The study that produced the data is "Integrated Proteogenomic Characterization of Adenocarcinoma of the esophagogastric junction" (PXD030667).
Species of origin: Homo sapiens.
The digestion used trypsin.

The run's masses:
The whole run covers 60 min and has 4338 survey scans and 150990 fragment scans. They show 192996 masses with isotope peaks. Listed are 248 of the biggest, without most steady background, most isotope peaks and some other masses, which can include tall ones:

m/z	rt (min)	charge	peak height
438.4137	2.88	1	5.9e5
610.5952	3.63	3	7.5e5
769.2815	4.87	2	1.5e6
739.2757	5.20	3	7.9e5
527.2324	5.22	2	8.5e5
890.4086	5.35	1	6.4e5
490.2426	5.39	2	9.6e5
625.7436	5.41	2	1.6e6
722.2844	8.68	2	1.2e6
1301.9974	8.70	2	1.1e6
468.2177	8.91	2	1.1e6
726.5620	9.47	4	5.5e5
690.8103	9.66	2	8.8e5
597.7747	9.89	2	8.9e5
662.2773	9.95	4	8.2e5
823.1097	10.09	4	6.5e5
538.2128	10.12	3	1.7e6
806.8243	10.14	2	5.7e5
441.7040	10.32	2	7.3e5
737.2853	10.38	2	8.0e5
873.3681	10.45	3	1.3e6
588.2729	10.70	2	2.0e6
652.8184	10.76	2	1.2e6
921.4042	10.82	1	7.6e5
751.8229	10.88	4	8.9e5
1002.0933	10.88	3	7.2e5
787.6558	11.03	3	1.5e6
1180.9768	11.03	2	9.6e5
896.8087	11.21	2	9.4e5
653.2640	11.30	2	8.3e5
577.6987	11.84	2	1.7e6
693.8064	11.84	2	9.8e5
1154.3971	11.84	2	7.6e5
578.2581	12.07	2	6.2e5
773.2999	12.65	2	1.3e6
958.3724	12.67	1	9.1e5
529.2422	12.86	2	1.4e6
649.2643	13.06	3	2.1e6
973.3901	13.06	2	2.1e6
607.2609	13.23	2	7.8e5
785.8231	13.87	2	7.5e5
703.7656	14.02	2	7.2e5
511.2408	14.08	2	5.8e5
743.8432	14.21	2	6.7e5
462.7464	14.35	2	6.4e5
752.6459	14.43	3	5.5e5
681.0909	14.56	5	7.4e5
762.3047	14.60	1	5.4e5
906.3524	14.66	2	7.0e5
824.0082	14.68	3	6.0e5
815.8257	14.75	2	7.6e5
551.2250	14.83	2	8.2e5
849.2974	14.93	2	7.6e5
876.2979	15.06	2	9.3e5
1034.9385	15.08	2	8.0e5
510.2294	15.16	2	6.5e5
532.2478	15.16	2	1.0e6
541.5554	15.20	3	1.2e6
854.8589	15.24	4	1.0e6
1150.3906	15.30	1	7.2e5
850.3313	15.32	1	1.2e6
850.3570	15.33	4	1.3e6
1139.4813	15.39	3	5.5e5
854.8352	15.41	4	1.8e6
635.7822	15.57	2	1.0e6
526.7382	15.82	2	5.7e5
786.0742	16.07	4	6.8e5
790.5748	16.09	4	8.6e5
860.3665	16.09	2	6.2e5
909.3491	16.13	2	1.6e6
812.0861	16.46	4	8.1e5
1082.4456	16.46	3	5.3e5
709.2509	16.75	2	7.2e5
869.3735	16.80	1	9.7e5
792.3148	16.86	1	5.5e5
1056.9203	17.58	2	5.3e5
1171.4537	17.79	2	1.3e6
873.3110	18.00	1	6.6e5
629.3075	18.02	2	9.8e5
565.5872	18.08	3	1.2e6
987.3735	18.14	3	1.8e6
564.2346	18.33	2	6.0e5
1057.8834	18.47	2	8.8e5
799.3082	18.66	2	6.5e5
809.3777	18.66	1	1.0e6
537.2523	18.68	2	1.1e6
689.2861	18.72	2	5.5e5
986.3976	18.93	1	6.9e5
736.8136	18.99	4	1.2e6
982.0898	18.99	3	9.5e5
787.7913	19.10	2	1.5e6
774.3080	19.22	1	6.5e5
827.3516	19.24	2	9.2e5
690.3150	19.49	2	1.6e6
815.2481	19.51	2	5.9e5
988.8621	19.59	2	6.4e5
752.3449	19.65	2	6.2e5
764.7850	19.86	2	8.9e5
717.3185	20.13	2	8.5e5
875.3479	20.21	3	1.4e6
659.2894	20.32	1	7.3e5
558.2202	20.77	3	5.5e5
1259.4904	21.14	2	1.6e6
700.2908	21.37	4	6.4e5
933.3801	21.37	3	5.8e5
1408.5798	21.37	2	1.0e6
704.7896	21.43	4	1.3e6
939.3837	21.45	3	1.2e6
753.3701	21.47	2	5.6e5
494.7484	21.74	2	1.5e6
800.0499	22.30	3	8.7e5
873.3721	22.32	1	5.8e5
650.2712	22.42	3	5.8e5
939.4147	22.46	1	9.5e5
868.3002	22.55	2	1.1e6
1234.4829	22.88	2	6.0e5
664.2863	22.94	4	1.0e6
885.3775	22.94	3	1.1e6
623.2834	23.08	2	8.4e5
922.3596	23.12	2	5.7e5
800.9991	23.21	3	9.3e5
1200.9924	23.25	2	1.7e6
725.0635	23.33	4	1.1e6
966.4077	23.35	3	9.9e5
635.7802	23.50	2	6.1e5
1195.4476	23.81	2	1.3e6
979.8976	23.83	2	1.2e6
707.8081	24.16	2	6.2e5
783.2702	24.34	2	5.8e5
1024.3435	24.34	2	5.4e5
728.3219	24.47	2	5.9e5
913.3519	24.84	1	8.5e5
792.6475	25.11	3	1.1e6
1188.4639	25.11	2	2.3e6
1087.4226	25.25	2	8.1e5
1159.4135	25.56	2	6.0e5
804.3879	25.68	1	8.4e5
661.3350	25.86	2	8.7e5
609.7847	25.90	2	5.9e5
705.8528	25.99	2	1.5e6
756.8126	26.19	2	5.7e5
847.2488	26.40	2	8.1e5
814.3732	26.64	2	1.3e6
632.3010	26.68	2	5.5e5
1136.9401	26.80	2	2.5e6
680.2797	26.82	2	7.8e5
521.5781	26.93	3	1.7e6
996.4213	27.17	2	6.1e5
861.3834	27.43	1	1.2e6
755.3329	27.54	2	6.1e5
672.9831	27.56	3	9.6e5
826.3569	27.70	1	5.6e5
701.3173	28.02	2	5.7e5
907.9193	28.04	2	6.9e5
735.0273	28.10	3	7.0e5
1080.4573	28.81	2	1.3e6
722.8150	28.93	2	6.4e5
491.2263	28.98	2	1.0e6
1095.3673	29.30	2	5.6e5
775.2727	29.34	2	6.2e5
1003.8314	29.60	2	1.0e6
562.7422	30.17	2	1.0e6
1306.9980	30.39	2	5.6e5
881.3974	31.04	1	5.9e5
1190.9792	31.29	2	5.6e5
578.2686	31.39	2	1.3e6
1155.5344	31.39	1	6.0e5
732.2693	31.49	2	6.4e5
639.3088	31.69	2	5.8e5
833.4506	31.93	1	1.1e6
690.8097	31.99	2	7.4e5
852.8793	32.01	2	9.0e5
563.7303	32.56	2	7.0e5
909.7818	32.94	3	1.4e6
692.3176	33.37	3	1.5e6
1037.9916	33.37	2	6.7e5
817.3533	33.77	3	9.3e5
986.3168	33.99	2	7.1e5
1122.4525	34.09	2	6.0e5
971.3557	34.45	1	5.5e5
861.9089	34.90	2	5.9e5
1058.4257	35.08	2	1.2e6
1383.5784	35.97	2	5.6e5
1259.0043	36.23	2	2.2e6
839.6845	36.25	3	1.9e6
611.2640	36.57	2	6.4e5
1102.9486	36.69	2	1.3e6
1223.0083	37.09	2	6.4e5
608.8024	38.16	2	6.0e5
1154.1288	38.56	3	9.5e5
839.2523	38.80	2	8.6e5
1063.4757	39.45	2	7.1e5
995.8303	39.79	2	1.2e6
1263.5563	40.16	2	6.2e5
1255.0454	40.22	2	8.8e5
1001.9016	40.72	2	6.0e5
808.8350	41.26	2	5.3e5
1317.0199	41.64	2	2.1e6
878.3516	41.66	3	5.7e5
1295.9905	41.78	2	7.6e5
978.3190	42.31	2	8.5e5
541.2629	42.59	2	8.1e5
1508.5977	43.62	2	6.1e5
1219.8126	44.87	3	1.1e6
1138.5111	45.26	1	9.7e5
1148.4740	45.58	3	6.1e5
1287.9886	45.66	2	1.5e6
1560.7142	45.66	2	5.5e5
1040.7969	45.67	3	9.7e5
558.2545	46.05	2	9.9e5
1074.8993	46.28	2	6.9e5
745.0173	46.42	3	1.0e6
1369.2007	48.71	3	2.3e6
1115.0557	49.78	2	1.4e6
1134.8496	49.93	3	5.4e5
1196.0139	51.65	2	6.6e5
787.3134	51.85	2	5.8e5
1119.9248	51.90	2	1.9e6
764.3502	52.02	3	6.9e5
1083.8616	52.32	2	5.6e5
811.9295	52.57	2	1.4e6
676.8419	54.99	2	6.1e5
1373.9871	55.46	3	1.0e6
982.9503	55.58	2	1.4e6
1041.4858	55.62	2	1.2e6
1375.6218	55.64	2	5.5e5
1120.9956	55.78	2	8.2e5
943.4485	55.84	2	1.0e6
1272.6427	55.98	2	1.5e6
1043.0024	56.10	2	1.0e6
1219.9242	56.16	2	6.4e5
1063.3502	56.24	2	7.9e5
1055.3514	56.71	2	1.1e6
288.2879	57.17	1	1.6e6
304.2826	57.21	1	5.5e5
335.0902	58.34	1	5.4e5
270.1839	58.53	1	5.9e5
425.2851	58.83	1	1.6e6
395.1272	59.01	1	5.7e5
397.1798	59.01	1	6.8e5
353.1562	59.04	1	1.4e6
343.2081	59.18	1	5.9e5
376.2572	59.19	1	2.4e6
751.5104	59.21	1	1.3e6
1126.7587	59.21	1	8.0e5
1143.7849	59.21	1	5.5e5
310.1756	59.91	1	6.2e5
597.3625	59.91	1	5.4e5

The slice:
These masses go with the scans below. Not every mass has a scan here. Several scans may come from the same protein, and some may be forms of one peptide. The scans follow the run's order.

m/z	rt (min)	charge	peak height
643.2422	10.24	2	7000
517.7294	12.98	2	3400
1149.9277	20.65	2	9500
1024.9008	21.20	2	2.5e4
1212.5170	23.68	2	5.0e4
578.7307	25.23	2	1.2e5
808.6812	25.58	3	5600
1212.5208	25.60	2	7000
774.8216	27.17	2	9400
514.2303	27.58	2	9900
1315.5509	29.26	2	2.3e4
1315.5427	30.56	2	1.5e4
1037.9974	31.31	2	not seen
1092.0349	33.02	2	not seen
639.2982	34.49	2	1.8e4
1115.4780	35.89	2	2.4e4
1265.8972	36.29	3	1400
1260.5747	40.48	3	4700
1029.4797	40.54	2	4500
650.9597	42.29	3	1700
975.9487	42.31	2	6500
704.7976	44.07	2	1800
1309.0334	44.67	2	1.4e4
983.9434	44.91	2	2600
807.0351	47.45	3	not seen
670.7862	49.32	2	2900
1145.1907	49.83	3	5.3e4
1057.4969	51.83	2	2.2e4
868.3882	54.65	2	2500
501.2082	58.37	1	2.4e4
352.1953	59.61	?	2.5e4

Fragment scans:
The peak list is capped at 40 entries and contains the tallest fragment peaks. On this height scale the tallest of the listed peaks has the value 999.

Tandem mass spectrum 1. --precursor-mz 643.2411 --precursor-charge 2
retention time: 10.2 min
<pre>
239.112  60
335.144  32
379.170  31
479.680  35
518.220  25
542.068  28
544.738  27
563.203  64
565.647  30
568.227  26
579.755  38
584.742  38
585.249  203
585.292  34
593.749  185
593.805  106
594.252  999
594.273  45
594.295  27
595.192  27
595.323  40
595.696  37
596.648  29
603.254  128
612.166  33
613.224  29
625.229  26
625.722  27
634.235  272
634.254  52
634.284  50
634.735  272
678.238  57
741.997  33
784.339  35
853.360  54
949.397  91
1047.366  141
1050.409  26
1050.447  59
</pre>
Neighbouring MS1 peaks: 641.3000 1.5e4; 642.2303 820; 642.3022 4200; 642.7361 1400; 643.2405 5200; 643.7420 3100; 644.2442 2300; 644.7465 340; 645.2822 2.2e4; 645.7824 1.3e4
ID: HTSALC[Carbamidomethyl]NS[Phospho]C[Carbamidomethyl]R
Confidence in the match: almost certain
Fragment ions:
- 239.112: b2
- 335.144: y2
- 379.170: b4-H2O
- 518.220: y4-H3PO4
- 594.252: parent-H3PO4 2+
- 634.235: parent-H2O 2+
- 634.735: parent-NH3 2+
- 678.238: y5-H3PO4
- 784.339: b7
- 853.360: b8-H3PO4
- 949.397: y8-H3PO4
- 1047.366: y8
- 1050.447: y9-H3PO4

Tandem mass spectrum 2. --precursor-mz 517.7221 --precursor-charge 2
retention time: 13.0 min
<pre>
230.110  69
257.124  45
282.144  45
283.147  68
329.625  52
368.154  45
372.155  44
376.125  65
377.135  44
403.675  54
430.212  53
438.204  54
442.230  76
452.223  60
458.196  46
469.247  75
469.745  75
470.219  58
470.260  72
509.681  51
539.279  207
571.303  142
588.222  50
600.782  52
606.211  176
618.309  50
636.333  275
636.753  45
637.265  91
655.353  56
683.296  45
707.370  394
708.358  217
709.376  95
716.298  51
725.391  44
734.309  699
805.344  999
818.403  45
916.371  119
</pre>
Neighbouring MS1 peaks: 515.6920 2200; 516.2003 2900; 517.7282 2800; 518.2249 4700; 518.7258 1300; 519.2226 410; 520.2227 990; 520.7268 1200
ID: TQAPPT[Phospho]PDK
Confidence in the match: highly likely
Fragment ions:
- 230.110: b2
- 376.125: PPT[Phospho] internal
- 442.230: y4-H3PO4
- 458.196: y8-H2O 2+
- 539.279: y5-H3PO4
- 636.333: y6-H3PO4
- 637.265: y5
- 707.370: y7-H3PO4
- 716.298: y6-H2O
- 734.309: y6
- 805.344: y7
- 916.371: y8-NH3

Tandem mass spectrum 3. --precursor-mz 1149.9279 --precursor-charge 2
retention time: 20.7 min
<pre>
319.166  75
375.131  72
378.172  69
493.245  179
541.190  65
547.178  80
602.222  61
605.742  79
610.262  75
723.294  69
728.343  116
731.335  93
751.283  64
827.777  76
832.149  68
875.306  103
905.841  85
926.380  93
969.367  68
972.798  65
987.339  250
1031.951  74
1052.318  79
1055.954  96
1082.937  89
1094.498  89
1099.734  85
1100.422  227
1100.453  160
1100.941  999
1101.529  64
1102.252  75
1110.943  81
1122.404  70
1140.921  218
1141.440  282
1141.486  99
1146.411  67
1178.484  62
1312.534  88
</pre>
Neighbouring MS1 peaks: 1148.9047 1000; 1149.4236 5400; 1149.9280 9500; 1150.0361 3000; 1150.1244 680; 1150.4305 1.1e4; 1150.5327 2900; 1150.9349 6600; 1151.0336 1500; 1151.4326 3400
ID: VEEVDRSC[Carbamidomethyl]DS[Phospho]DEDYEASGR with an M+1 precursor
Confidence in the match: about even
Alternatives: VEEVDRS[Phospho]C[Carbamidomethyl]DSDEDYEASGR with an M+1 precursor, less likely
Fragment ions (best match):
- 728.343: b6
- 905.841: b15-H3PO4 2+
- 926.380: y8
- 1100.453: parent-H3PO4 2+
- 1140.921: parent-NH3 2+

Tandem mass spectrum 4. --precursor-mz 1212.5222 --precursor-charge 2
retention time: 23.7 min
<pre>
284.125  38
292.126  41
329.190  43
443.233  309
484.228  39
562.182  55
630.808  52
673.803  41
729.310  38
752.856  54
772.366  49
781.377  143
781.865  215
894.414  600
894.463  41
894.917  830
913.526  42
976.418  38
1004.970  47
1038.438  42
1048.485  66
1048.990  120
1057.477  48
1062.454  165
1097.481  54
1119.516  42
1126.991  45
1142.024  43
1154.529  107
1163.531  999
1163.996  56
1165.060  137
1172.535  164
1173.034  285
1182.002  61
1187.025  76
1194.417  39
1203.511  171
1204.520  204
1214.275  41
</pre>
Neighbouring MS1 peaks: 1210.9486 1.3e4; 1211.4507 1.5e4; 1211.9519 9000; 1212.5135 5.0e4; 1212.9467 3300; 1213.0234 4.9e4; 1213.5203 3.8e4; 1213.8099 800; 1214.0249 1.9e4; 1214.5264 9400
ID: TEAPGT[Phospho]PEGPEPERPSPGDGNPR
Confidence in the match: about even
Fragment ions:
- 284.125: b3-H2O
- 443.233: y4
- 630.808: y12-H2O 2+
- 752.856: y14 2+
- 772.366: y15-H2O 2+
- 894.414: y17 2+
- 894.917: y17 2+ iso1
- 1048.485: y21-H3PO4 2+
- 1048.990: y21-H3PO4 2+ iso1
- 1097.481: y21 2+
- 1163.531: parent-H3PO4 2+
- 1203.511: parent-H2O 2+

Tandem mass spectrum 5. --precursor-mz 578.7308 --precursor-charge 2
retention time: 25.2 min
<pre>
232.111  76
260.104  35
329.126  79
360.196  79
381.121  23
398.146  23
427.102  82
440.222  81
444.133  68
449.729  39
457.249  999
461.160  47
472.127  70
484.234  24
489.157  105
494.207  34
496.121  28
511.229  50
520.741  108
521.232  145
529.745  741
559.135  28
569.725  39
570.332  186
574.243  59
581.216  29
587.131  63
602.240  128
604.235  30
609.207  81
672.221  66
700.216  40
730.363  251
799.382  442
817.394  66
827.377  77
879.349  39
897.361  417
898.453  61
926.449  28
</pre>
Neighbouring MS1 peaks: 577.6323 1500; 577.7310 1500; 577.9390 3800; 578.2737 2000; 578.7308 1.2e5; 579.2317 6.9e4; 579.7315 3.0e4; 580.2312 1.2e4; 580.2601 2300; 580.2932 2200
ID: C[Carbamidomethyl]VS[Phospho]C[Carbamidomethyl]LPGQR
Confidence in the match: almost certain
Fragment ions:
- 232.111: a2
- 260.104: b2
- 329.126: b3-H3PO4
- 360.196: y3
- 427.102: b3
- 440.222: y4-NH3
- 449.729: y8-H3PO4 2+
- 457.249: y4
- 489.157: b4-H3PO4
- 529.745: parent-H3PO4 2+
- 559.135: a4
- 569.725: parent-H2O 2+
- 570.332: y5
- 587.131: b4
- 602.240: b5-H3PO4
- 672.221: a5
- 700.216: b5
- 730.363: y6
- 799.382: y7-H3PO4
- 879.349: y7-H2O
- 897.361: y7
- 898.453: y8-H3PO4

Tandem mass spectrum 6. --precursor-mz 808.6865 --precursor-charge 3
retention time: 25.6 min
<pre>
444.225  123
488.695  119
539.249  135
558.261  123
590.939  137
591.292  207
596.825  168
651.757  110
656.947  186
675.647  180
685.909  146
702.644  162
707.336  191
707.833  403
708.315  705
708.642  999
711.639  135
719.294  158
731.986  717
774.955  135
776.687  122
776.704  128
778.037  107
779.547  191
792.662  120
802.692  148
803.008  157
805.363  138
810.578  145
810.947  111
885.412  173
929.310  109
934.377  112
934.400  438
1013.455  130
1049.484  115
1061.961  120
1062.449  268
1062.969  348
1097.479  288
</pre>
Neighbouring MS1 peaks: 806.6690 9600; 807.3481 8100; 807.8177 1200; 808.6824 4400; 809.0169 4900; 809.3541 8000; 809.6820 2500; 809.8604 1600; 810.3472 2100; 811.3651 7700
ID: TEAPGTPEGPEPERPS[Phospho]PGDGNPR
Confidence in the match: highly likely
Fragment ions:
- 488.695: y9 2+
- 539.249: b6-H2O
- 558.261: y5
- 731.986: y21 3+
- 803.008: parent-NH3 3+
- 885.412: y17-H3PO4 2+
- 934.400: y17 2+
- 1061.961: y20 2+
- 1097.479: y21 2+

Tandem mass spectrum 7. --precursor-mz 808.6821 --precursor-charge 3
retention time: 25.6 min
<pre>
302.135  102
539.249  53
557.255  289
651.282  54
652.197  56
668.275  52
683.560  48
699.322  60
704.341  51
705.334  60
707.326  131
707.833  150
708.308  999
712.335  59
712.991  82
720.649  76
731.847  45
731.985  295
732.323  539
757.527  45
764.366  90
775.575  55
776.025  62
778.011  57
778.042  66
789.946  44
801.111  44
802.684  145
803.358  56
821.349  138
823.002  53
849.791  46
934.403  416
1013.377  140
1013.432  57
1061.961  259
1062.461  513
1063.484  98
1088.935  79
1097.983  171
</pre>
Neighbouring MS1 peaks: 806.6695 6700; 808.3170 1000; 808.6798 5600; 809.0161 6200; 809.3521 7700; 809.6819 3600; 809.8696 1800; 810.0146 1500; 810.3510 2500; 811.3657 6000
The same precursor as scan 6 and at about the same time. The peaks in common include scan 6's y17 2+, y20 2+ and y21 3+.
ID: TEAPGTPEGPEPERPS[Phospho]PGDGNPR
Confidence in the match: about even
Fragment ions:
- 302.135: b3
- 539.249: b6-H2O
- 557.255: b6
- 708.308: y20 3+
- 712.335: y7
- 731.985: y21 3+
- 732.323: y21 3+ iso1
- 764.366: b15-H2O 2+
- 776.025: parent-H3PO4 3+
- 802.684: parent-H2O 3+
- 821.349: y15 2+
- 934.403: y17 2+
- 1013.432: y19 2+
- 1061.961: y20 2+
- 1062.461: y20 2+ iso1

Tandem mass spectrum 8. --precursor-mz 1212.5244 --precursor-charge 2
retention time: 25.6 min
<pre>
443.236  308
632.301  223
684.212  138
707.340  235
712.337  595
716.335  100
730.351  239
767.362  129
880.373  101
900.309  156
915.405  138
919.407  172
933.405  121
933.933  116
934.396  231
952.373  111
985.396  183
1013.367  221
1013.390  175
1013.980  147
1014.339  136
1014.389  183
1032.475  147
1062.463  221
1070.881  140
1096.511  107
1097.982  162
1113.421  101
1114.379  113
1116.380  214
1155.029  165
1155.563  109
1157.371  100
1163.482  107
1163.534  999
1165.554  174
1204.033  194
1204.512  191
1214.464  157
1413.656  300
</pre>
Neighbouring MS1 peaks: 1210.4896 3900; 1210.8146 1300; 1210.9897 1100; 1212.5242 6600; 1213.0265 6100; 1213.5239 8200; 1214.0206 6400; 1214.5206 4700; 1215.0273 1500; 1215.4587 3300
ID: TEAPGTPEGPEPERPS[Phospho]PGDGNPR
Confidence in the match: about even
Fragment ions:
- 443.236: y4
- 712.337: y7
- 716.335: b14-NH3 2+
- 919.407: b10-H2O
- 934.396: y17 2+
- 1163.534: b12
- 1204.033: parent-NH3 2+

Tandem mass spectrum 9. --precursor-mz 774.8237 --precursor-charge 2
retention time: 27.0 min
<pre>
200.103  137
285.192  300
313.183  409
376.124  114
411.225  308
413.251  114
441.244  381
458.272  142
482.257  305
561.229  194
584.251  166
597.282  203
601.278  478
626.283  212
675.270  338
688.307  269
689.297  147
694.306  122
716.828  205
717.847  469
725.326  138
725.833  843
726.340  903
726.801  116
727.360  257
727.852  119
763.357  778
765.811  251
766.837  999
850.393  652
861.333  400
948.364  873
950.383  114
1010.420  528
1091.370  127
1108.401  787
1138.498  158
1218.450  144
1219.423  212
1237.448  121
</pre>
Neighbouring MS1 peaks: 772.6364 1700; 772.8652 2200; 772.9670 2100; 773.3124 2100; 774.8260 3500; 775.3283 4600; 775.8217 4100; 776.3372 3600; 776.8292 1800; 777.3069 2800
ID: AGALQC[Carbamidomethyl]SPS[Phospho]DAYTK
Confidence in the match: almost certain
Fragment ions:
- 200.103: b3
- 285.192: a4
- 313.183: b4
- 376.124: QC[Carbamidomethyl]S internal
- 411.225: y3
- 413.251: a5
- 441.244: b5
- 482.257: y4
- 584.251: b6-NH3
- 597.282: y5
- 601.278: b6
- 626.283: y11-H3PO4 2+
- 675.270: y11 2+
- 688.307: b7
- 725.833: parent-H3PO4 2+
- 726.340: parent-H3PO4 2+ iso1
- 763.357: y7-H3PO4
- 765.811: parent-H2O 2+
- 850.393: y8-H3PO4
- 861.333: y7
- 948.364: y8
- 1010.420: y9-H3PO4
- 1091.370: y9-NH3
- 1108.401: y9
- 1138.498: y10-H3PO4
- 1218.450: y10-H2O
- 1219.423: y10-NH3

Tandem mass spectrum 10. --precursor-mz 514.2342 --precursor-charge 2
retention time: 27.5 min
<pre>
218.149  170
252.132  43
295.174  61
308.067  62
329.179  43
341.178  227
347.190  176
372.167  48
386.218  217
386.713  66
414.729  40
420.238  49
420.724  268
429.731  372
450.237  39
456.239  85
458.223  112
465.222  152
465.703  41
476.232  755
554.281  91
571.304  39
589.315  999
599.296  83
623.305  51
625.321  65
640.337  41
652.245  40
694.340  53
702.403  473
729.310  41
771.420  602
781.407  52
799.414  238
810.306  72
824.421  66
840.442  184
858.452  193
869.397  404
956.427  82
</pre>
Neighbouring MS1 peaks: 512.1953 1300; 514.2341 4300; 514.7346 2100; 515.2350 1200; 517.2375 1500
ID: ASS[Phospho]LIEEAK
Confidence in the match: almost certain
Fragment ions:
- 218.149: y2
- 329.179: y3-H2O
- 341.178: b4-H3PO4
- 347.190: y3
- 429.731: y8-H3PO4 2+
- 458.223: y4-H2O
- 476.232: y4
- 571.304: y5-H2O
- 589.315: y5
- 702.403: y6
- 771.420: y7-H3PO4
- 858.452: y8-H3PO4
- 869.397: y7
- 956.427: y8

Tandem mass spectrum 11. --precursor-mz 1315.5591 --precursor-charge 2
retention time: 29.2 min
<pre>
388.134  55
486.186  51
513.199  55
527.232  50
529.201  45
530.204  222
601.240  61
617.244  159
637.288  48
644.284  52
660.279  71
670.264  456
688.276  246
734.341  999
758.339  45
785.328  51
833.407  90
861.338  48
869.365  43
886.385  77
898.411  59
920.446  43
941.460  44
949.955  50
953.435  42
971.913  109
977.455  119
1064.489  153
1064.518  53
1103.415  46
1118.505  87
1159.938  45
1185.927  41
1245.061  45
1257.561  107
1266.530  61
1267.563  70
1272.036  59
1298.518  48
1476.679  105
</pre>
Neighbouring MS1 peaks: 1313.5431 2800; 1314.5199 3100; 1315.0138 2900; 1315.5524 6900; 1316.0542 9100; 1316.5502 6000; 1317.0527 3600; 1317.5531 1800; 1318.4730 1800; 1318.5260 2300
ID: SPSEESAPTTS[Phospho]PESVSGSVPSSGSSGR
Confidence in the match: more likely than not
Alternatives: SPSEESAPTT[Phospho]SPESVSGSVPSSGSSGR, less likely; SPSEESAPT[Phospho]TSPESVSGSVPSSGSSGR, less likely
Fragment ions (best match):
- 530.204: b5
- 601.240: PSEESA internal
- 617.244: b6
- 637.288: y7
- 660.279: a7
- 670.264: b7-H2O
- 688.276: b7
- 734.341: y8
- 785.328: b8
- 833.407: y9
- 886.385: b9
- 920.446: y10
- 971.913: y20 2+
- 977.455: y11
- 1064.489: y12
- 1272.036: y26 2+
- 1476.679: y16

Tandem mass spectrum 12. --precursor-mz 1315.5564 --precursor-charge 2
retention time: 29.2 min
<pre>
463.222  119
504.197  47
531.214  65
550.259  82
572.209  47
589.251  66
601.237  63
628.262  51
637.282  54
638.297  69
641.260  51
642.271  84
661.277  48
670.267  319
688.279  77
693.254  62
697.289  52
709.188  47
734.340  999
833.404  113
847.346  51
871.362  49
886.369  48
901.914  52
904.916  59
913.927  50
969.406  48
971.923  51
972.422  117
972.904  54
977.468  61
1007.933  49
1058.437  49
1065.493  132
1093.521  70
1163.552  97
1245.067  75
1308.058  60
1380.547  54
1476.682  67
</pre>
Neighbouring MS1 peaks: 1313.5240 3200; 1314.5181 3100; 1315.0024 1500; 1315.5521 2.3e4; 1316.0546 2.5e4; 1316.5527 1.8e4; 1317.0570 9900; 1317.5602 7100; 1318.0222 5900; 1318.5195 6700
ID: SPSEESAPTTS[Phospho]PESVSGSVPSSGSSGR
Confidence in the match: more likely than not
Alternatives: SPSEESAPTT[Phospho]SPESVSGSVPSSGSSGR, less likely
Fragment ions (best match):
- 463.222: y5
- 550.259: y6
- 637.282: y7
- 670.267: b7-H2O
- 688.279: b7
- 734.340: y8
- 833.404: y9
- 886.369: b9
- 969.406: b10-H2O
- 971.923: y20 2+
- 972.422: y20 2+ iso1
- 977.468: y11
- 1163.552: y13
- 1380.547: b13
- 1476.682: y16

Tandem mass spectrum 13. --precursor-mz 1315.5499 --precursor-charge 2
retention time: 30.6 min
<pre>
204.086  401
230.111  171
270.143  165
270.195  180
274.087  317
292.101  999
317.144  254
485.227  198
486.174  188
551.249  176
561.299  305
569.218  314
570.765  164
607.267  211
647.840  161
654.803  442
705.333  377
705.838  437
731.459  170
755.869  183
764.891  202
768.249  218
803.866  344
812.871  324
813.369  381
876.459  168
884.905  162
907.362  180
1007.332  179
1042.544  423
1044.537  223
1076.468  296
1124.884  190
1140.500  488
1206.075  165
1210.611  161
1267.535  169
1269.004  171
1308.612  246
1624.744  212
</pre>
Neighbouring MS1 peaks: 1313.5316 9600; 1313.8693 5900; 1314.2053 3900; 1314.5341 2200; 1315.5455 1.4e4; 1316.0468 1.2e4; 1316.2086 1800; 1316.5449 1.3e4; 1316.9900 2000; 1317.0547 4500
ID: S[Phospho]PSEESAPTTSPESVSGSVPSSGSSGR
Confidence in the match: about even
Alternatives: AGPAC[Carbamidomethyl]S[Phospho]SREAC[Carbamidomethyl]SSPRAGWNPAGFR with an M+1 precursor, less likely
Fragment ions (best match):
- 768.249: b7

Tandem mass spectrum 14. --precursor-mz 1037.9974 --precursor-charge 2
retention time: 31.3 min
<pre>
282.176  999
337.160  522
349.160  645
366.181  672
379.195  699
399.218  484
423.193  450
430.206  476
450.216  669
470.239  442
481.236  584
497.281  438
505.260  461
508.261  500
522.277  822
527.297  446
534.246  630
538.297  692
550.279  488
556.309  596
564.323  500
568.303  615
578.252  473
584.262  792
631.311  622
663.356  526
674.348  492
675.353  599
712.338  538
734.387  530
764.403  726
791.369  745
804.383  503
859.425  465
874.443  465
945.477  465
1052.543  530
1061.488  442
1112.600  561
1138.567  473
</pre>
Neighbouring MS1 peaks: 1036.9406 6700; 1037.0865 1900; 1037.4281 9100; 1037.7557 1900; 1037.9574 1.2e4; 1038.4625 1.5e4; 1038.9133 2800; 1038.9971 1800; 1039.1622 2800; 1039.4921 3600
ID: QAAASATQTIAAAQHAAS[Phospho]TPK
Confidence in the match: less likely
Alternatives: QAAASATQTIAAAQHAAST[Phospho]PK, less likely; QAAASATQT[Phospho]IAAAQHAASTPK, less likely
Fragment ions (best match):
- 556.309: y6-H3PO4
- 584.262: b7-NH3
- 712.338: b8-NH3
- 1061.488: y10
- 1138.567: b13-H2O

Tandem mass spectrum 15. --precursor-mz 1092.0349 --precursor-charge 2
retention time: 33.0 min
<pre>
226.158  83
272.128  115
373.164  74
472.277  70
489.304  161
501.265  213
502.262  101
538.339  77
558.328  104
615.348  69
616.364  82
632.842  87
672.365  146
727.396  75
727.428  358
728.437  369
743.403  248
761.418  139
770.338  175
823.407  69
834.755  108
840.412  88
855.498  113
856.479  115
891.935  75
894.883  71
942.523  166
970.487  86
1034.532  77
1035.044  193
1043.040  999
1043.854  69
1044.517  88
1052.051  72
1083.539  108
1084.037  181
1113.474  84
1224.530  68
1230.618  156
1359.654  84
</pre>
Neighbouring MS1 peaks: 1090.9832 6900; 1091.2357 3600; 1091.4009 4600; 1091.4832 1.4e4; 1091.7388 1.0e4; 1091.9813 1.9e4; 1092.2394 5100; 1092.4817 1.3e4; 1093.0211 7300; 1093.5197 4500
ID: KTAAELLQSQGSQAGGS[Phospho]QTLK
Confidence in the match: highly likely
Fragment ions:
- 472.277: y4-NH3
- 489.304: y4
- 501.265: b5
- 558.328: y5-H3PO4
- 615.348: y6-H3PO4
- 672.365: y7-H3PO4
- 727.428: b7
- 743.403: y8-H3PO4
- 770.338: y7
- 855.498: b8
- 942.523: b9
- 1043.040: parent-H3PO4 2+
- 1083.539: parent-NH3 2+
- 1084.037: parent-NH3 2+ iso1
- 1113.474: y11
- 1224.530: y12-NH3
- 1230.618: y13-H3PO4

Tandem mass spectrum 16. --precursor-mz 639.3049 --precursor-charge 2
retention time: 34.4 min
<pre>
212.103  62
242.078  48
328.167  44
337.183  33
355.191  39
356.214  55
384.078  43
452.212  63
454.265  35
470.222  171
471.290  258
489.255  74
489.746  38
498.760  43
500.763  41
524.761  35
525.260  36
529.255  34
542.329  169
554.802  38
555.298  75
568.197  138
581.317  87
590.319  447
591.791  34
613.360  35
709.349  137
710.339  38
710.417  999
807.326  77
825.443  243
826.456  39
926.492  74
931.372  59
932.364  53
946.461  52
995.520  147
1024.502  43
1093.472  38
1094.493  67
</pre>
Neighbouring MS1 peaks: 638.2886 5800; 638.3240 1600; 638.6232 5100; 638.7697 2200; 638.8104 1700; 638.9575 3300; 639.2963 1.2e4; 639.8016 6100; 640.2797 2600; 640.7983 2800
ID: ALS[Phospho]TDPAAPNLK
Confidence in the match: almost certain
Fragment ions:
- 212.103: PN internal
- 337.183: PAAP internal
- 355.191: b4-H3PO4
- 384.078: S[Phospho]TD internal
- 454.265: y4-NH3
- 470.222: b5-H3PO4
- 471.290: y4
- 542.329: y5
- 554.802: y11-H3PO4 2+
- 568.197: b5
- 590.319: parent-H3PO4 2+
- 613.360: y6
- 709.349: b8-H3PO4
- 710.417: y7
- 807.326: b8
- 825.443: y8
- 926.492: y9
- 995.520: y10-H3PO4
- 1093.472: y10

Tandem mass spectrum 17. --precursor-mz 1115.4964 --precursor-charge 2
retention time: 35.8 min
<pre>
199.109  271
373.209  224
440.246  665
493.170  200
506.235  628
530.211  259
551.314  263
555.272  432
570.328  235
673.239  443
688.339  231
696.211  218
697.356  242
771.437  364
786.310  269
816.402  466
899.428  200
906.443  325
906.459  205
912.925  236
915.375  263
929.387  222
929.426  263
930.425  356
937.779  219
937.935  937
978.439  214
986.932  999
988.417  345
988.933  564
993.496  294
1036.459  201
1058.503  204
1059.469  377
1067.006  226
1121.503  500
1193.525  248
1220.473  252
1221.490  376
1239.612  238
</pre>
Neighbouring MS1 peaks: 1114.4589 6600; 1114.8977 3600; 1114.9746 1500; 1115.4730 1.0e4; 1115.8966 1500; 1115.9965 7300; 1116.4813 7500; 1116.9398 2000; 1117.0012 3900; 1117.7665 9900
ID: ASVPTIQDQASAM[Oxidation]QLS[Phospho]QC[Carbamidomethyl]AK
Confidence in the match: highly likely
Fragment ions:
- 440.246: PTIQ internal
- 506.235: y4
- 551.314: b6-H2O
- 555.272: PTIQD internal
- 673.239: y5
- 688.339: y6-H3PO4
- 786.310: y6
- 816.402: y7-H3PO4
- 929.387: y16-H2O 2+
- 937.935: y17-H3PO4 2+
- 986.932: y17 2+
- 993.496: b10-H2O
- 1036.459: y18 2+
- 1121.503: y10-H3PO4

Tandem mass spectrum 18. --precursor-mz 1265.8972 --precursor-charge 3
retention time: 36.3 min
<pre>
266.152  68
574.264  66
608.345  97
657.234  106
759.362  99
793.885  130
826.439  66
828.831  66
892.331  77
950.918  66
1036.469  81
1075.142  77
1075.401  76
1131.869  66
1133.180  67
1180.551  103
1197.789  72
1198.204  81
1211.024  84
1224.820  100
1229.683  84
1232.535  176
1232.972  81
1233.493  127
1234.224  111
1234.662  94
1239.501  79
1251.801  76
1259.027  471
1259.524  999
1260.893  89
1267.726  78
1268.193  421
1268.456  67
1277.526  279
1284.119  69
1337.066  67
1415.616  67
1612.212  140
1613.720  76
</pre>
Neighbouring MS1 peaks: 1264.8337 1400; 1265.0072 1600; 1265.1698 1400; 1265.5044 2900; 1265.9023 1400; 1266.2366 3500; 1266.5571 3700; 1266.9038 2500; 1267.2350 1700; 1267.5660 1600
ID: AGQGTSAPPEAS[Phospho]PTAAPESSTSFPPAPTSGM[Oxidation]SHPPPAAR
Confidence in the match: less likely
Alternatives: AGQGTSAPPEASPTAAPESSTS[Phospho]FPPAPTSGM[Oxidation]SHPPPAAR, less likely; AGQGTSAPPEASPTAAPESS[Phospho]TSFPPAPTSGM[Oxidation]SHPPPAAR, less likely; AGQGTSAPPEASPTAAPES[Phospho]STSFPPAPTSGM[Oxidation]SHPPPAAR, less likely
Fragment ions (best match):
- 608.345: y6
- 793.885: y16 2+
- 1036.469: b12-H3PO4
- 1612.212: y32 2+

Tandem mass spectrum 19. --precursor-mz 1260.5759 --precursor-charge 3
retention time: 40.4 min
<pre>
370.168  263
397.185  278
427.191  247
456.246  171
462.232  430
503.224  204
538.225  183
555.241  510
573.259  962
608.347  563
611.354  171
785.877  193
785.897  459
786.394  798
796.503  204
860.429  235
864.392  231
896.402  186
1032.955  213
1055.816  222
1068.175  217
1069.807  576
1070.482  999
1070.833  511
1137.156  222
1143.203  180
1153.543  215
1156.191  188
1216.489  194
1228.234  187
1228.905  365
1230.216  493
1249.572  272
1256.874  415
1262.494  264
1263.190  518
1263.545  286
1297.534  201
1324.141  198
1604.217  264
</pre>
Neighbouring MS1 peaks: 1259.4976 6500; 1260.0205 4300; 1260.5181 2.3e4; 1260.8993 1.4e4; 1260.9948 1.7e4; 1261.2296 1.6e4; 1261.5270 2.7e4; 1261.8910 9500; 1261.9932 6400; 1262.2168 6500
ID: AGQGTSAPPEAS[Phospho]PTAAPESSTSFPPAPTSGMSHPPPAAR
Confidence in the match: about even
Alternatives: AGQGTSAPPEASPT[Phospho]AAPESSTSFPPAPTSGMSHPPPAAR, less likely
Fragment ions (best match):
- 397.185: b5-H2O
- 555.241: b7-H2O
- 573.259: b7
- 608.347: y6
- 785.897: y16 2+
- 786.394: y16 2+ iso1
- 896.402: b10
- 1153.543: y23 2+
- 1604.217: y32 2+

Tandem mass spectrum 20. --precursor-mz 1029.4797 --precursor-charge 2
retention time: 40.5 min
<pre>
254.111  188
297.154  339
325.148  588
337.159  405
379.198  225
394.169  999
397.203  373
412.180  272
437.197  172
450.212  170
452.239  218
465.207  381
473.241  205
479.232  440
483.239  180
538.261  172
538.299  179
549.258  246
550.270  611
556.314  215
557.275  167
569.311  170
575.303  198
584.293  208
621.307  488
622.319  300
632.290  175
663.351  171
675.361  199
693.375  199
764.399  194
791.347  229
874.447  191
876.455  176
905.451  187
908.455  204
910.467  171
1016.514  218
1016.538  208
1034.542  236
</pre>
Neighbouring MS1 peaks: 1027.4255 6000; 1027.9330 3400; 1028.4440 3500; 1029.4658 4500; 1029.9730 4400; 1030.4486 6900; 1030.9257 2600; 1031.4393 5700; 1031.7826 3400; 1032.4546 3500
ID: [Gln->pyro-Glu]-QAAASATQTIAAAQHAAST[Phospho]PK
Confidence in the match: about even
Alternatives: [Gln->pyro-Glu]-QAAASATQTIAAAQHAAS[Phospho]TPK, less likely
Fragment ions (best match):
- 254.111: b3
- 297.154: a4
- 325.148: b4
- 337.159: AQH internal
- 394.169: b5-H2O
- 412.180: b5
- 465.207: b6-H2O
- 556.314: y6-H3PO4
- 693.375: y7-H3PO4
- 791.347: y7
- 908.455: b10-H2O
- 1034.542: y11-H3PO4

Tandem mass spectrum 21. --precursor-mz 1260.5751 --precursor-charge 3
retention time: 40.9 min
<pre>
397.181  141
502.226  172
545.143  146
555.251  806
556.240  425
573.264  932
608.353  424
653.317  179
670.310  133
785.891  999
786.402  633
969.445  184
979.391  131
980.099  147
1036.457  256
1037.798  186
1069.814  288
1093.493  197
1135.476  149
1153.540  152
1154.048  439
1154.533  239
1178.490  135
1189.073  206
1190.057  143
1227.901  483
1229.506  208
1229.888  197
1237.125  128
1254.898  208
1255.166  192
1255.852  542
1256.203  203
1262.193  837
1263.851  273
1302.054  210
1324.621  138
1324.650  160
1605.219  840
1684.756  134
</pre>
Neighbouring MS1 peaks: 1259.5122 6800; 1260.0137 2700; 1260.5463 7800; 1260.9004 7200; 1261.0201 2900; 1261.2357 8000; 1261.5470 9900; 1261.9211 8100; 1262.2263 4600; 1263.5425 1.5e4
ID: AGQGTSAPPEAS[Phospho]PTAAPESSTSFPPAPTSGMSHPPPAAR
Confidence in the match: about even
Fragment ions:
- 397.181: b5-H2O
- 502.226: b6
- 555.251: b7-H2O
- 556.240: b7-NH3
- 573.264: b7
- 608.353: y6
- 653.317: y13 2+
- 670.310: b8
- 785.891: y16 2+
- 1036.457: b12-H3PO4
- 1153.540: y23 2+
- 1189.073: y24 2+
- 1227.901: parent-H3PO4 3+
- 1254.898: parent-NH3 3+

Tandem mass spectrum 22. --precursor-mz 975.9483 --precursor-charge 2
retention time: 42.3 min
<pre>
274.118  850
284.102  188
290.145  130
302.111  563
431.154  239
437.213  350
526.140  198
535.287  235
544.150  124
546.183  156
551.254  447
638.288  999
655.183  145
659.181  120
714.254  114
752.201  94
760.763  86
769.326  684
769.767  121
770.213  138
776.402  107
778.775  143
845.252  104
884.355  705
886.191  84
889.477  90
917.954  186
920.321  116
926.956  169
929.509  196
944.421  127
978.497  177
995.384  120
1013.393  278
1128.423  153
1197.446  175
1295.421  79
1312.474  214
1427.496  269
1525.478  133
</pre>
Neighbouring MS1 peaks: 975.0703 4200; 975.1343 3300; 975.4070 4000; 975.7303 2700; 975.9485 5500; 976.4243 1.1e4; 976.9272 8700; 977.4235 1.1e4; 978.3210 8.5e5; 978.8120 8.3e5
ID: HGSGPNIILT[Phospho]GDSSPGFSK
Confidence in the match: less likely
Alternatives: HGSGPNIILTGDSS[Phospho]PGFSK, less likely; HGSGPNIILTGDS[Phospho]SPGFSK, less likely
Fragment ions (best match):
- 535.287: y5
- 776.402: b8
- 889.477: b9
- 926.956: parent-H3PO4 2+

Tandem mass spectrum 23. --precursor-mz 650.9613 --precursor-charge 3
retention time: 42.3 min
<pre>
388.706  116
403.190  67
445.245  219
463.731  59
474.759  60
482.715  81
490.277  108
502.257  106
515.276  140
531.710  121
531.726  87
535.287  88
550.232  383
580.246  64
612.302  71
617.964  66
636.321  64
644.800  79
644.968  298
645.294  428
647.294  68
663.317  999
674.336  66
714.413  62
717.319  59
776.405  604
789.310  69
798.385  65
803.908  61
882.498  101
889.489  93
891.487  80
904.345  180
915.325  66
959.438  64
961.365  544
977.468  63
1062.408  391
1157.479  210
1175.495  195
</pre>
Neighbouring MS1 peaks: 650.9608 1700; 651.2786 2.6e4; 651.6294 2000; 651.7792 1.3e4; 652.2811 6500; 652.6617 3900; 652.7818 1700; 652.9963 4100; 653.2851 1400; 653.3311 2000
ID: HGSGPNIILTGDSS[Phospho]PGFSK
Confidence in the match: more likely than not
Alternatives: HGSGPNIILTGDS[Phospho]SPGFSK, less likely
Fragment ions (best match):
- 388.706: b8 2+
- 445.245: b9 2+
- 482.715: y10-H3PO4 2+
- 515.276: b11-H2O 2+
- 531.710: y10 2+
- 535.287: y5
- 550.232: b6
- 644.800: y12 2+
- 644.968: parent-H2O 3+
- 645.294: parent-NH3 3+
- 663.317: b7
- 776.405: b8
- 789.310: y7
- 889.489: b9
- 904.345: y8
- 961.365: y9
- 1062.408: y10
- 1157.479: y11-H2O
- 1175.495: y11

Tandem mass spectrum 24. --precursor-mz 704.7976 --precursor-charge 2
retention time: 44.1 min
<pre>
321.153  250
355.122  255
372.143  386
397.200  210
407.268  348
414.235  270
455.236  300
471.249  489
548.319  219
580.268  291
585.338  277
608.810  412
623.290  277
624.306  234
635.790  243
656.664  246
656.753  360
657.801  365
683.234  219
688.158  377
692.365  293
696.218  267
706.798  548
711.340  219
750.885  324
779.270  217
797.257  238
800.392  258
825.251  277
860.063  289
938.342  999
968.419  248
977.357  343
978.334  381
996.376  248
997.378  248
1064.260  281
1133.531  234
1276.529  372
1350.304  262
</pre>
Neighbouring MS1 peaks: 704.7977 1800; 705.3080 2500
ID: SNTS[Phospho]PEELGPLAN
Confidence in the match: more likely than not
Alternatives: SNT[Phospho]SPEELGPLAN, less likely; S[Phospho]NTSPEELGPLAN, less likely
Fragment ions (best match):
- 372.143: b4-H3PO4
- 397.200: y4-NH3
- 414.235: y4
- 471.249: y5
- 696.218: b6
- 797.257: a7
- 825.251: b7
- 938.342: b8
- 977.357: b9-H2O
- 978.334: b9-NH3
- 1276.529: b12

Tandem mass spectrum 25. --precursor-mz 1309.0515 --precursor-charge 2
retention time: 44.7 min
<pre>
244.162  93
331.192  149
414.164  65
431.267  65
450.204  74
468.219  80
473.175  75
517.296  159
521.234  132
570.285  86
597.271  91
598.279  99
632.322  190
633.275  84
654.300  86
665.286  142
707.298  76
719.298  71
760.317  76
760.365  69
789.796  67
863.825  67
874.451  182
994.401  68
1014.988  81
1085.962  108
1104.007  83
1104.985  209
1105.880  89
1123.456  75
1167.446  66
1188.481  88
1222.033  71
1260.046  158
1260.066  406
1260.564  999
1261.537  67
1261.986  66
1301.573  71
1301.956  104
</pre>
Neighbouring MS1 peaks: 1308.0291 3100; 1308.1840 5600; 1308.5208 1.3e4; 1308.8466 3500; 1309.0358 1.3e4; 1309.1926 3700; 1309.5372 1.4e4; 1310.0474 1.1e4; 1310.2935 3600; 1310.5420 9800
ID: S[Phospho]KDHFGLEGDEESTMLEDSVSPK
Confidence in the match: highly likely
Alternatives: SKDHFGLEGDEES[Phospho]TMLEDSVSPK, less likely
Fragment ions (best match):
- 244.162: y2
- 331.192: y3
- 450.204: b4-H3PO4
- 517.296: y5
- 597.271: b5-H3PO4
- 632.322: y6
- 654.300: b6-H3PO4
- 707.298: b13-H3PO4 2+
- 863.825: b15-NH3 2+
- 874.451: y8
- 994.401: b8
- 1260.066: parent-H3PO4 2+
- 1260.564: parent-H3PO4 2+ iso1

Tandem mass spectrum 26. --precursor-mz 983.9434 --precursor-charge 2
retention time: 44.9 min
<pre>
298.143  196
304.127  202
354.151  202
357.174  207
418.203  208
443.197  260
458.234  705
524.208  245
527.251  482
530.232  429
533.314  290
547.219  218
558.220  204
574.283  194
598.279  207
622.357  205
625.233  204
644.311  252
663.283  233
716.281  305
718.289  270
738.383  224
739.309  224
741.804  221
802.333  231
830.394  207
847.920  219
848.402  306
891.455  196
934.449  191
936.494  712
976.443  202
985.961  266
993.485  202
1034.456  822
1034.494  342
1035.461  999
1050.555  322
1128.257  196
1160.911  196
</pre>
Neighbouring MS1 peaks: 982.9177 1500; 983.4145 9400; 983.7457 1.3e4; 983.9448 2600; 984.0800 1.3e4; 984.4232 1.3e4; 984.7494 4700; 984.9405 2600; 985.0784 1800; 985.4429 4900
ID: ASNPEFSSIPAQIS[Phospho]PEGR
Confidence in the match: about even
Fragment ions:
- 458.234: y4
- 527.251: y5-H3PO4
- 574.283: y10 2+
- 625.233: y5
- 716.281: b7-NH3
- 802.333: b8-H2O
- 936.494: y9-H3PO4
- 1034.456: y9
- 1035.461: y9 iso1

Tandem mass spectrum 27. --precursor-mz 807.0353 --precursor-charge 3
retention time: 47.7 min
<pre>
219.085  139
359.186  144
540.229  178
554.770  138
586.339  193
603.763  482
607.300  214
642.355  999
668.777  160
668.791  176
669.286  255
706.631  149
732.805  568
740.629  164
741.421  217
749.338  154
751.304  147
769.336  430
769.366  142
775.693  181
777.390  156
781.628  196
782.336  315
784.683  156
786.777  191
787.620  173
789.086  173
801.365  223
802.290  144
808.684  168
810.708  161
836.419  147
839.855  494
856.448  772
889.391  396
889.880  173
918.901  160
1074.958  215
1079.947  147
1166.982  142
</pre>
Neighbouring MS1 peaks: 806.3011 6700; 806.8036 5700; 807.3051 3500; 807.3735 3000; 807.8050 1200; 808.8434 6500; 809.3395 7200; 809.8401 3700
ID: KHPDADSLY[Phospho]VEEVDVGEIAPR
Confidence in the match: about even
Alternatives: KHPDADS[Phospho]LYVEEVDVGEIAPR, less likely
Fragment ions (best match):
- 603.763: b10 2+
- 607.300: y11 2+
- 642.355: y6
- 732.805: b12 2+
- 741.421: y7
- 769.336: y13-H2O 2+
- 782.336: b13 2+
- 801.365: parent-NH3 3+
- 839.855: b14 2+
- 856.448: y8
- 889.391: b15 2+

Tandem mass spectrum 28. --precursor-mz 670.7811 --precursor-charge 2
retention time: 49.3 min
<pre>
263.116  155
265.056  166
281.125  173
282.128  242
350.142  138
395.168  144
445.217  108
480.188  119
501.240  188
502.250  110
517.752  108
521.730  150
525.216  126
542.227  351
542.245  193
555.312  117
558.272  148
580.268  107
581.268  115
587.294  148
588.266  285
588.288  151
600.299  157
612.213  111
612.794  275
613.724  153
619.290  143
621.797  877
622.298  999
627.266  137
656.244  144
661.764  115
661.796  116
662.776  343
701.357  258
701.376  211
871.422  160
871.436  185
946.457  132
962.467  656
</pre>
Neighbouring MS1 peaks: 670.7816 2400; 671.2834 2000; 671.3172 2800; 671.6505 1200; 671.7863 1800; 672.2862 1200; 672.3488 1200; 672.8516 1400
ID: S[Phospho]PNNFLSYYR
Confidence in the match: almost certain
Fragment ions:
- 265.056: b2
- 281.125: b3-H3PO4
- 395.168: b4-H3PO4
- 501.240: y3
- 542.227: b5-H3PO4
- 587.294: y9 2+
- 588.266: y4
- 621.797: parent-H3PO4 2+
- 622.298: parent-H3PO4 2+ iso1
- 701.357: y5
- 962.467: y7

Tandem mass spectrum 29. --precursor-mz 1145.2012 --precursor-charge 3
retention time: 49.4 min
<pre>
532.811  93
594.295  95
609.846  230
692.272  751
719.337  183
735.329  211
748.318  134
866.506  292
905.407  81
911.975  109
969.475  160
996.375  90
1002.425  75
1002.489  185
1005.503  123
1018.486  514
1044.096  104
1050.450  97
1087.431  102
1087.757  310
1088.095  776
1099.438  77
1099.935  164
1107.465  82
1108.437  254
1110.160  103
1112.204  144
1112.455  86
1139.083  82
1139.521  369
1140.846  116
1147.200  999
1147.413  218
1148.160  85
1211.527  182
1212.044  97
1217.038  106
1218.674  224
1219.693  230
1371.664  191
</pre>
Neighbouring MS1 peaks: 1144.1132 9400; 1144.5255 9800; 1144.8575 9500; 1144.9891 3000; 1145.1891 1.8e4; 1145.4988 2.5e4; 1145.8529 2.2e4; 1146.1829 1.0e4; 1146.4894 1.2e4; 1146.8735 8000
ID: TSSDSALHTSVM[Oxidation]NPS[Phospho]PQDTYPGPTPPSILPSR
Confidence in the match: less likely
Alternatives: TSSDS[Phospho]ALHTSVM[Oxidation]NPSPQDTYPGPTPPSILPSR, less likely; TSS[Phospho]DSALHTSVM[Oxidation]NPSPQDTYPGPTPPSILPSR, less likely; TS[Phospho]SDSALHTSVM[Oxidation]NPSPQDTYPGPTPPSILPSR, less likely
Fragment ions (best match):
- 532.811: y10 2+
- 609.846: y12 2+
- 866.506: y8
- 911.975: y17 2+
- 1099.438: b20-H2O 2+
- 1099.935: b20-NH3 2+
- 1108.437: b20 2+
- 1139.521: parent-NH3 3+
- 1218.674: y12

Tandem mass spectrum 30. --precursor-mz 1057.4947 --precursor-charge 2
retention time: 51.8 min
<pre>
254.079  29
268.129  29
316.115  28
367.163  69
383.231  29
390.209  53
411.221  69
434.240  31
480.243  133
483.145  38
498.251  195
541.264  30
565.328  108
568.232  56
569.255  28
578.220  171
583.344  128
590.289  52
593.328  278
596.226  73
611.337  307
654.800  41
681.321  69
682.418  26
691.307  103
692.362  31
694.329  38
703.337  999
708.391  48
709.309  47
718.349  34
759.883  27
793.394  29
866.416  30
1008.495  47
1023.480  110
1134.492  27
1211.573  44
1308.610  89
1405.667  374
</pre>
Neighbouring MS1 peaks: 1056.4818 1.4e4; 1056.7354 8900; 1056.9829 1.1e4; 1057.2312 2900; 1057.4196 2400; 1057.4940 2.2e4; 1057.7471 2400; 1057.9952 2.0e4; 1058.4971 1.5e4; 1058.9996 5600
ID: LLS[Phospho]DSLPPSTGTFQEAQSR
Confidence in the match: highly likely
Alternatives: LLSDS[Phospho]LPPSTGTFQEAQSR, less likely
Fragment ions (best match):
- 390.209: y3
- 411.221: b4-H3PO4
- 483.145: LS[Phospho]DS internal
- 498.251: b5-H3PO4
- 541.264: PPSTGT internal
- 568.232: a5
- 578.220: b5-H2O
- 590.289: y5
- 596.226: b5
- 611.337: b6-H3PO4
- 654.800: y12 2+
- 681.321: a6
- 691.307: b6-H2O
- 694.329: y13-H2O 2+
- 703.337: y13 2+
- 708.391: b7-H3PO4
- 709.309: b6
- 718.349: y6
- 759.883: y14 2+
- 1008.495: parent-H3PO4 2+
- 1023.480: y9
- 1211.573: y11
- 1308.610: y12
- 1405.667: y13

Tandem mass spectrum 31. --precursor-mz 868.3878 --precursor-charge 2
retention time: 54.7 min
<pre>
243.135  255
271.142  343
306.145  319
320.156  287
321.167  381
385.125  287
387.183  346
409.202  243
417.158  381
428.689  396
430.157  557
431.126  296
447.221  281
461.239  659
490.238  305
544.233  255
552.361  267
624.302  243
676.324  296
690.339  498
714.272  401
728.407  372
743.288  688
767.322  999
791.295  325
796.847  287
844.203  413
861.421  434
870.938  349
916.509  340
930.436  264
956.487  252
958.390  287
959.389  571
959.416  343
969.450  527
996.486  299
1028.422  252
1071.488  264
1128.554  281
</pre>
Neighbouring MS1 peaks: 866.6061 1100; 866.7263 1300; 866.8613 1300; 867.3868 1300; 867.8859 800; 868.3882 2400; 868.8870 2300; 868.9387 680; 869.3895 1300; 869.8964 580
ID: HGS[Phospho]GPNIILTGDSSPGF
Confidence in the match: about even
Fragment ions:
- 320.156: y3
- 428.689: b8 2+
- 743.288: b7
- 767.322: y8
- 969.450: b9

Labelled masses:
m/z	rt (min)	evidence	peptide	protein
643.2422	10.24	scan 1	HTSALC[Carbamidomethyl]NS[Phospho]C[Carbamidomethyl]R	TLN1
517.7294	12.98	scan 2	TQAPPT[Phospho]PDK	SLC12A7
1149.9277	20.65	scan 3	VEEVDRSC[Carbamidomethyl]DS[Phospho]DEDYEASGR with an M+1 precursor (only a guess)	PLEKHH2, if the peptide is right
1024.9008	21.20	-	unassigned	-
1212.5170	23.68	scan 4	TEAPGT[Phospho]PEGPEPERPSPGDGNPR (uncertain)	SLC12A7, if the peptide is right
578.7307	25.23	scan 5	C[Carbamidomethyl]VS[Phospho]C[Carbamidomethyl]LPGQR	TLN1
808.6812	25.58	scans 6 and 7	TEAPGTPEGPEPERPS[Phospho]PGDGNPR	SLC12A7
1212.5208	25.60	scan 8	TEAPGTPEGPEPERPS[Phospho]PGDGNPR (uncertain)	SLC12A7, if the peptide is right
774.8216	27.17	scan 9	AGALQC[Carbamidomethyl]SPS[Phospho]DAYTK	TLN1
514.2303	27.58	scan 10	ASS[Phospho]LIEEAK	TLN1
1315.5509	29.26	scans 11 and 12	SPSEESAPTTS[Phospho]PESVSGSVPSSGSSGR (site uncertain)	RAD23A
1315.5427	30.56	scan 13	S[Phospho]PSEESAPTTSPESVSGSVPSSGSSGR (only a guess)	RAD23A, if the peptide is right
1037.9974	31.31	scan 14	QAAASATQTIAAAQHAAS[Phospho]TPK (only a guess)	TLN1, if the peptide is right
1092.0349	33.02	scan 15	KTAAELLQSQGSQAGGS[Phospho]QTLK	SEPTIN6
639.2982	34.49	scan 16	ALS[Phospho]TDPAAPNLK	TLN1
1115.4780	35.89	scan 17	ASVPTIQDQASAM[Oxidation]QLS[Phospho]QC[Carbamidomethyl]AK	TLN1
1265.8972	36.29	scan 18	AGQGTSAPPEAS[Phospho]PTAAPESSTSFPPAPTSGM[Oxidation]SHPPPAAR (only a guess)	RAD23A, if the peptide is right
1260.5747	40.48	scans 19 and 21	AGQGTSAPPEAS[Phospho]PTAAPESSTSFPPAPTSGMSHPPPAAR (uncertain)	RAD23A, if the peptide is right
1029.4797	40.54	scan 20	[Gln->pyro-Glu]-QAAASATQTIAAAQHAAST[Phospho]PK (site uncertain)	TLN1
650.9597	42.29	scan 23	HGSGPNIILTGDSS[Phospho]PGFSK (site uncertain)	CRTC2
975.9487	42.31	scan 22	HGSGPNIILT[Phospho]GDSSPGFSK (only a guess)	CRTC2, if the peptide is right
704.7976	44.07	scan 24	SNTS[Phospho]PEELGPLAN (uncertain)	TLN1, if the peptide is right
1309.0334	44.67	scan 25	S[Phospho]KDHFGLEGDEESTMLEDSVSPK (site uncertain)	TLN1
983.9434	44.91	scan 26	ASNPEFSSIPAQIS[Phospho]PEGR (uncertain)	TLN1, if the peptide is right
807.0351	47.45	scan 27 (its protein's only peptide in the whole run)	KHPDADSLY[Phospho]VEEVDVGEIAPR (site uncertain)	AIMP1 (rests on one peptide)
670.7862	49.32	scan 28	S[Phospho]PNNFLSYYR	CCND1
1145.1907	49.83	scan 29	TSSDSALHTSVM[Oxidation]NPS[Phospho]PQDTYPGPTPPSILPSR (only a guess)	CRTC2, if the peptide is right
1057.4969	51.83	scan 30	LLS[Phospho]DSLPPSTGTFQEAQSR (site uncertain)	TLN1
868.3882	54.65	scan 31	HGS[Phospho]GPNIILTGDSSPGF (only a guess)	CRTC2, if the peptide is right
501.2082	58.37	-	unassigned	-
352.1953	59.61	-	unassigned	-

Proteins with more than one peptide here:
- Scans 1, 5, 9, 10, 16, 17, 20, 25 and 30: 9 peptides of Talin-1 (TLN1, Q9Y490). These scans cover residues 405-427, 923-943, 1006-1025, 1162-1170, 1199-1207, 1223-1241, 1321-1332, 1501-1510 and 1934-1947 of its 2541 residues. Scans 14, 24 and 26 may belong here too.
- Scans 2 and 6: 2 peptides of Solute carrier family 12 member 7 (SLC12A7, Q9Y666). These scans cover residues 25-47 and 968-976 of its 1083 residues. Scans 4, 7 and 8 may belong here too.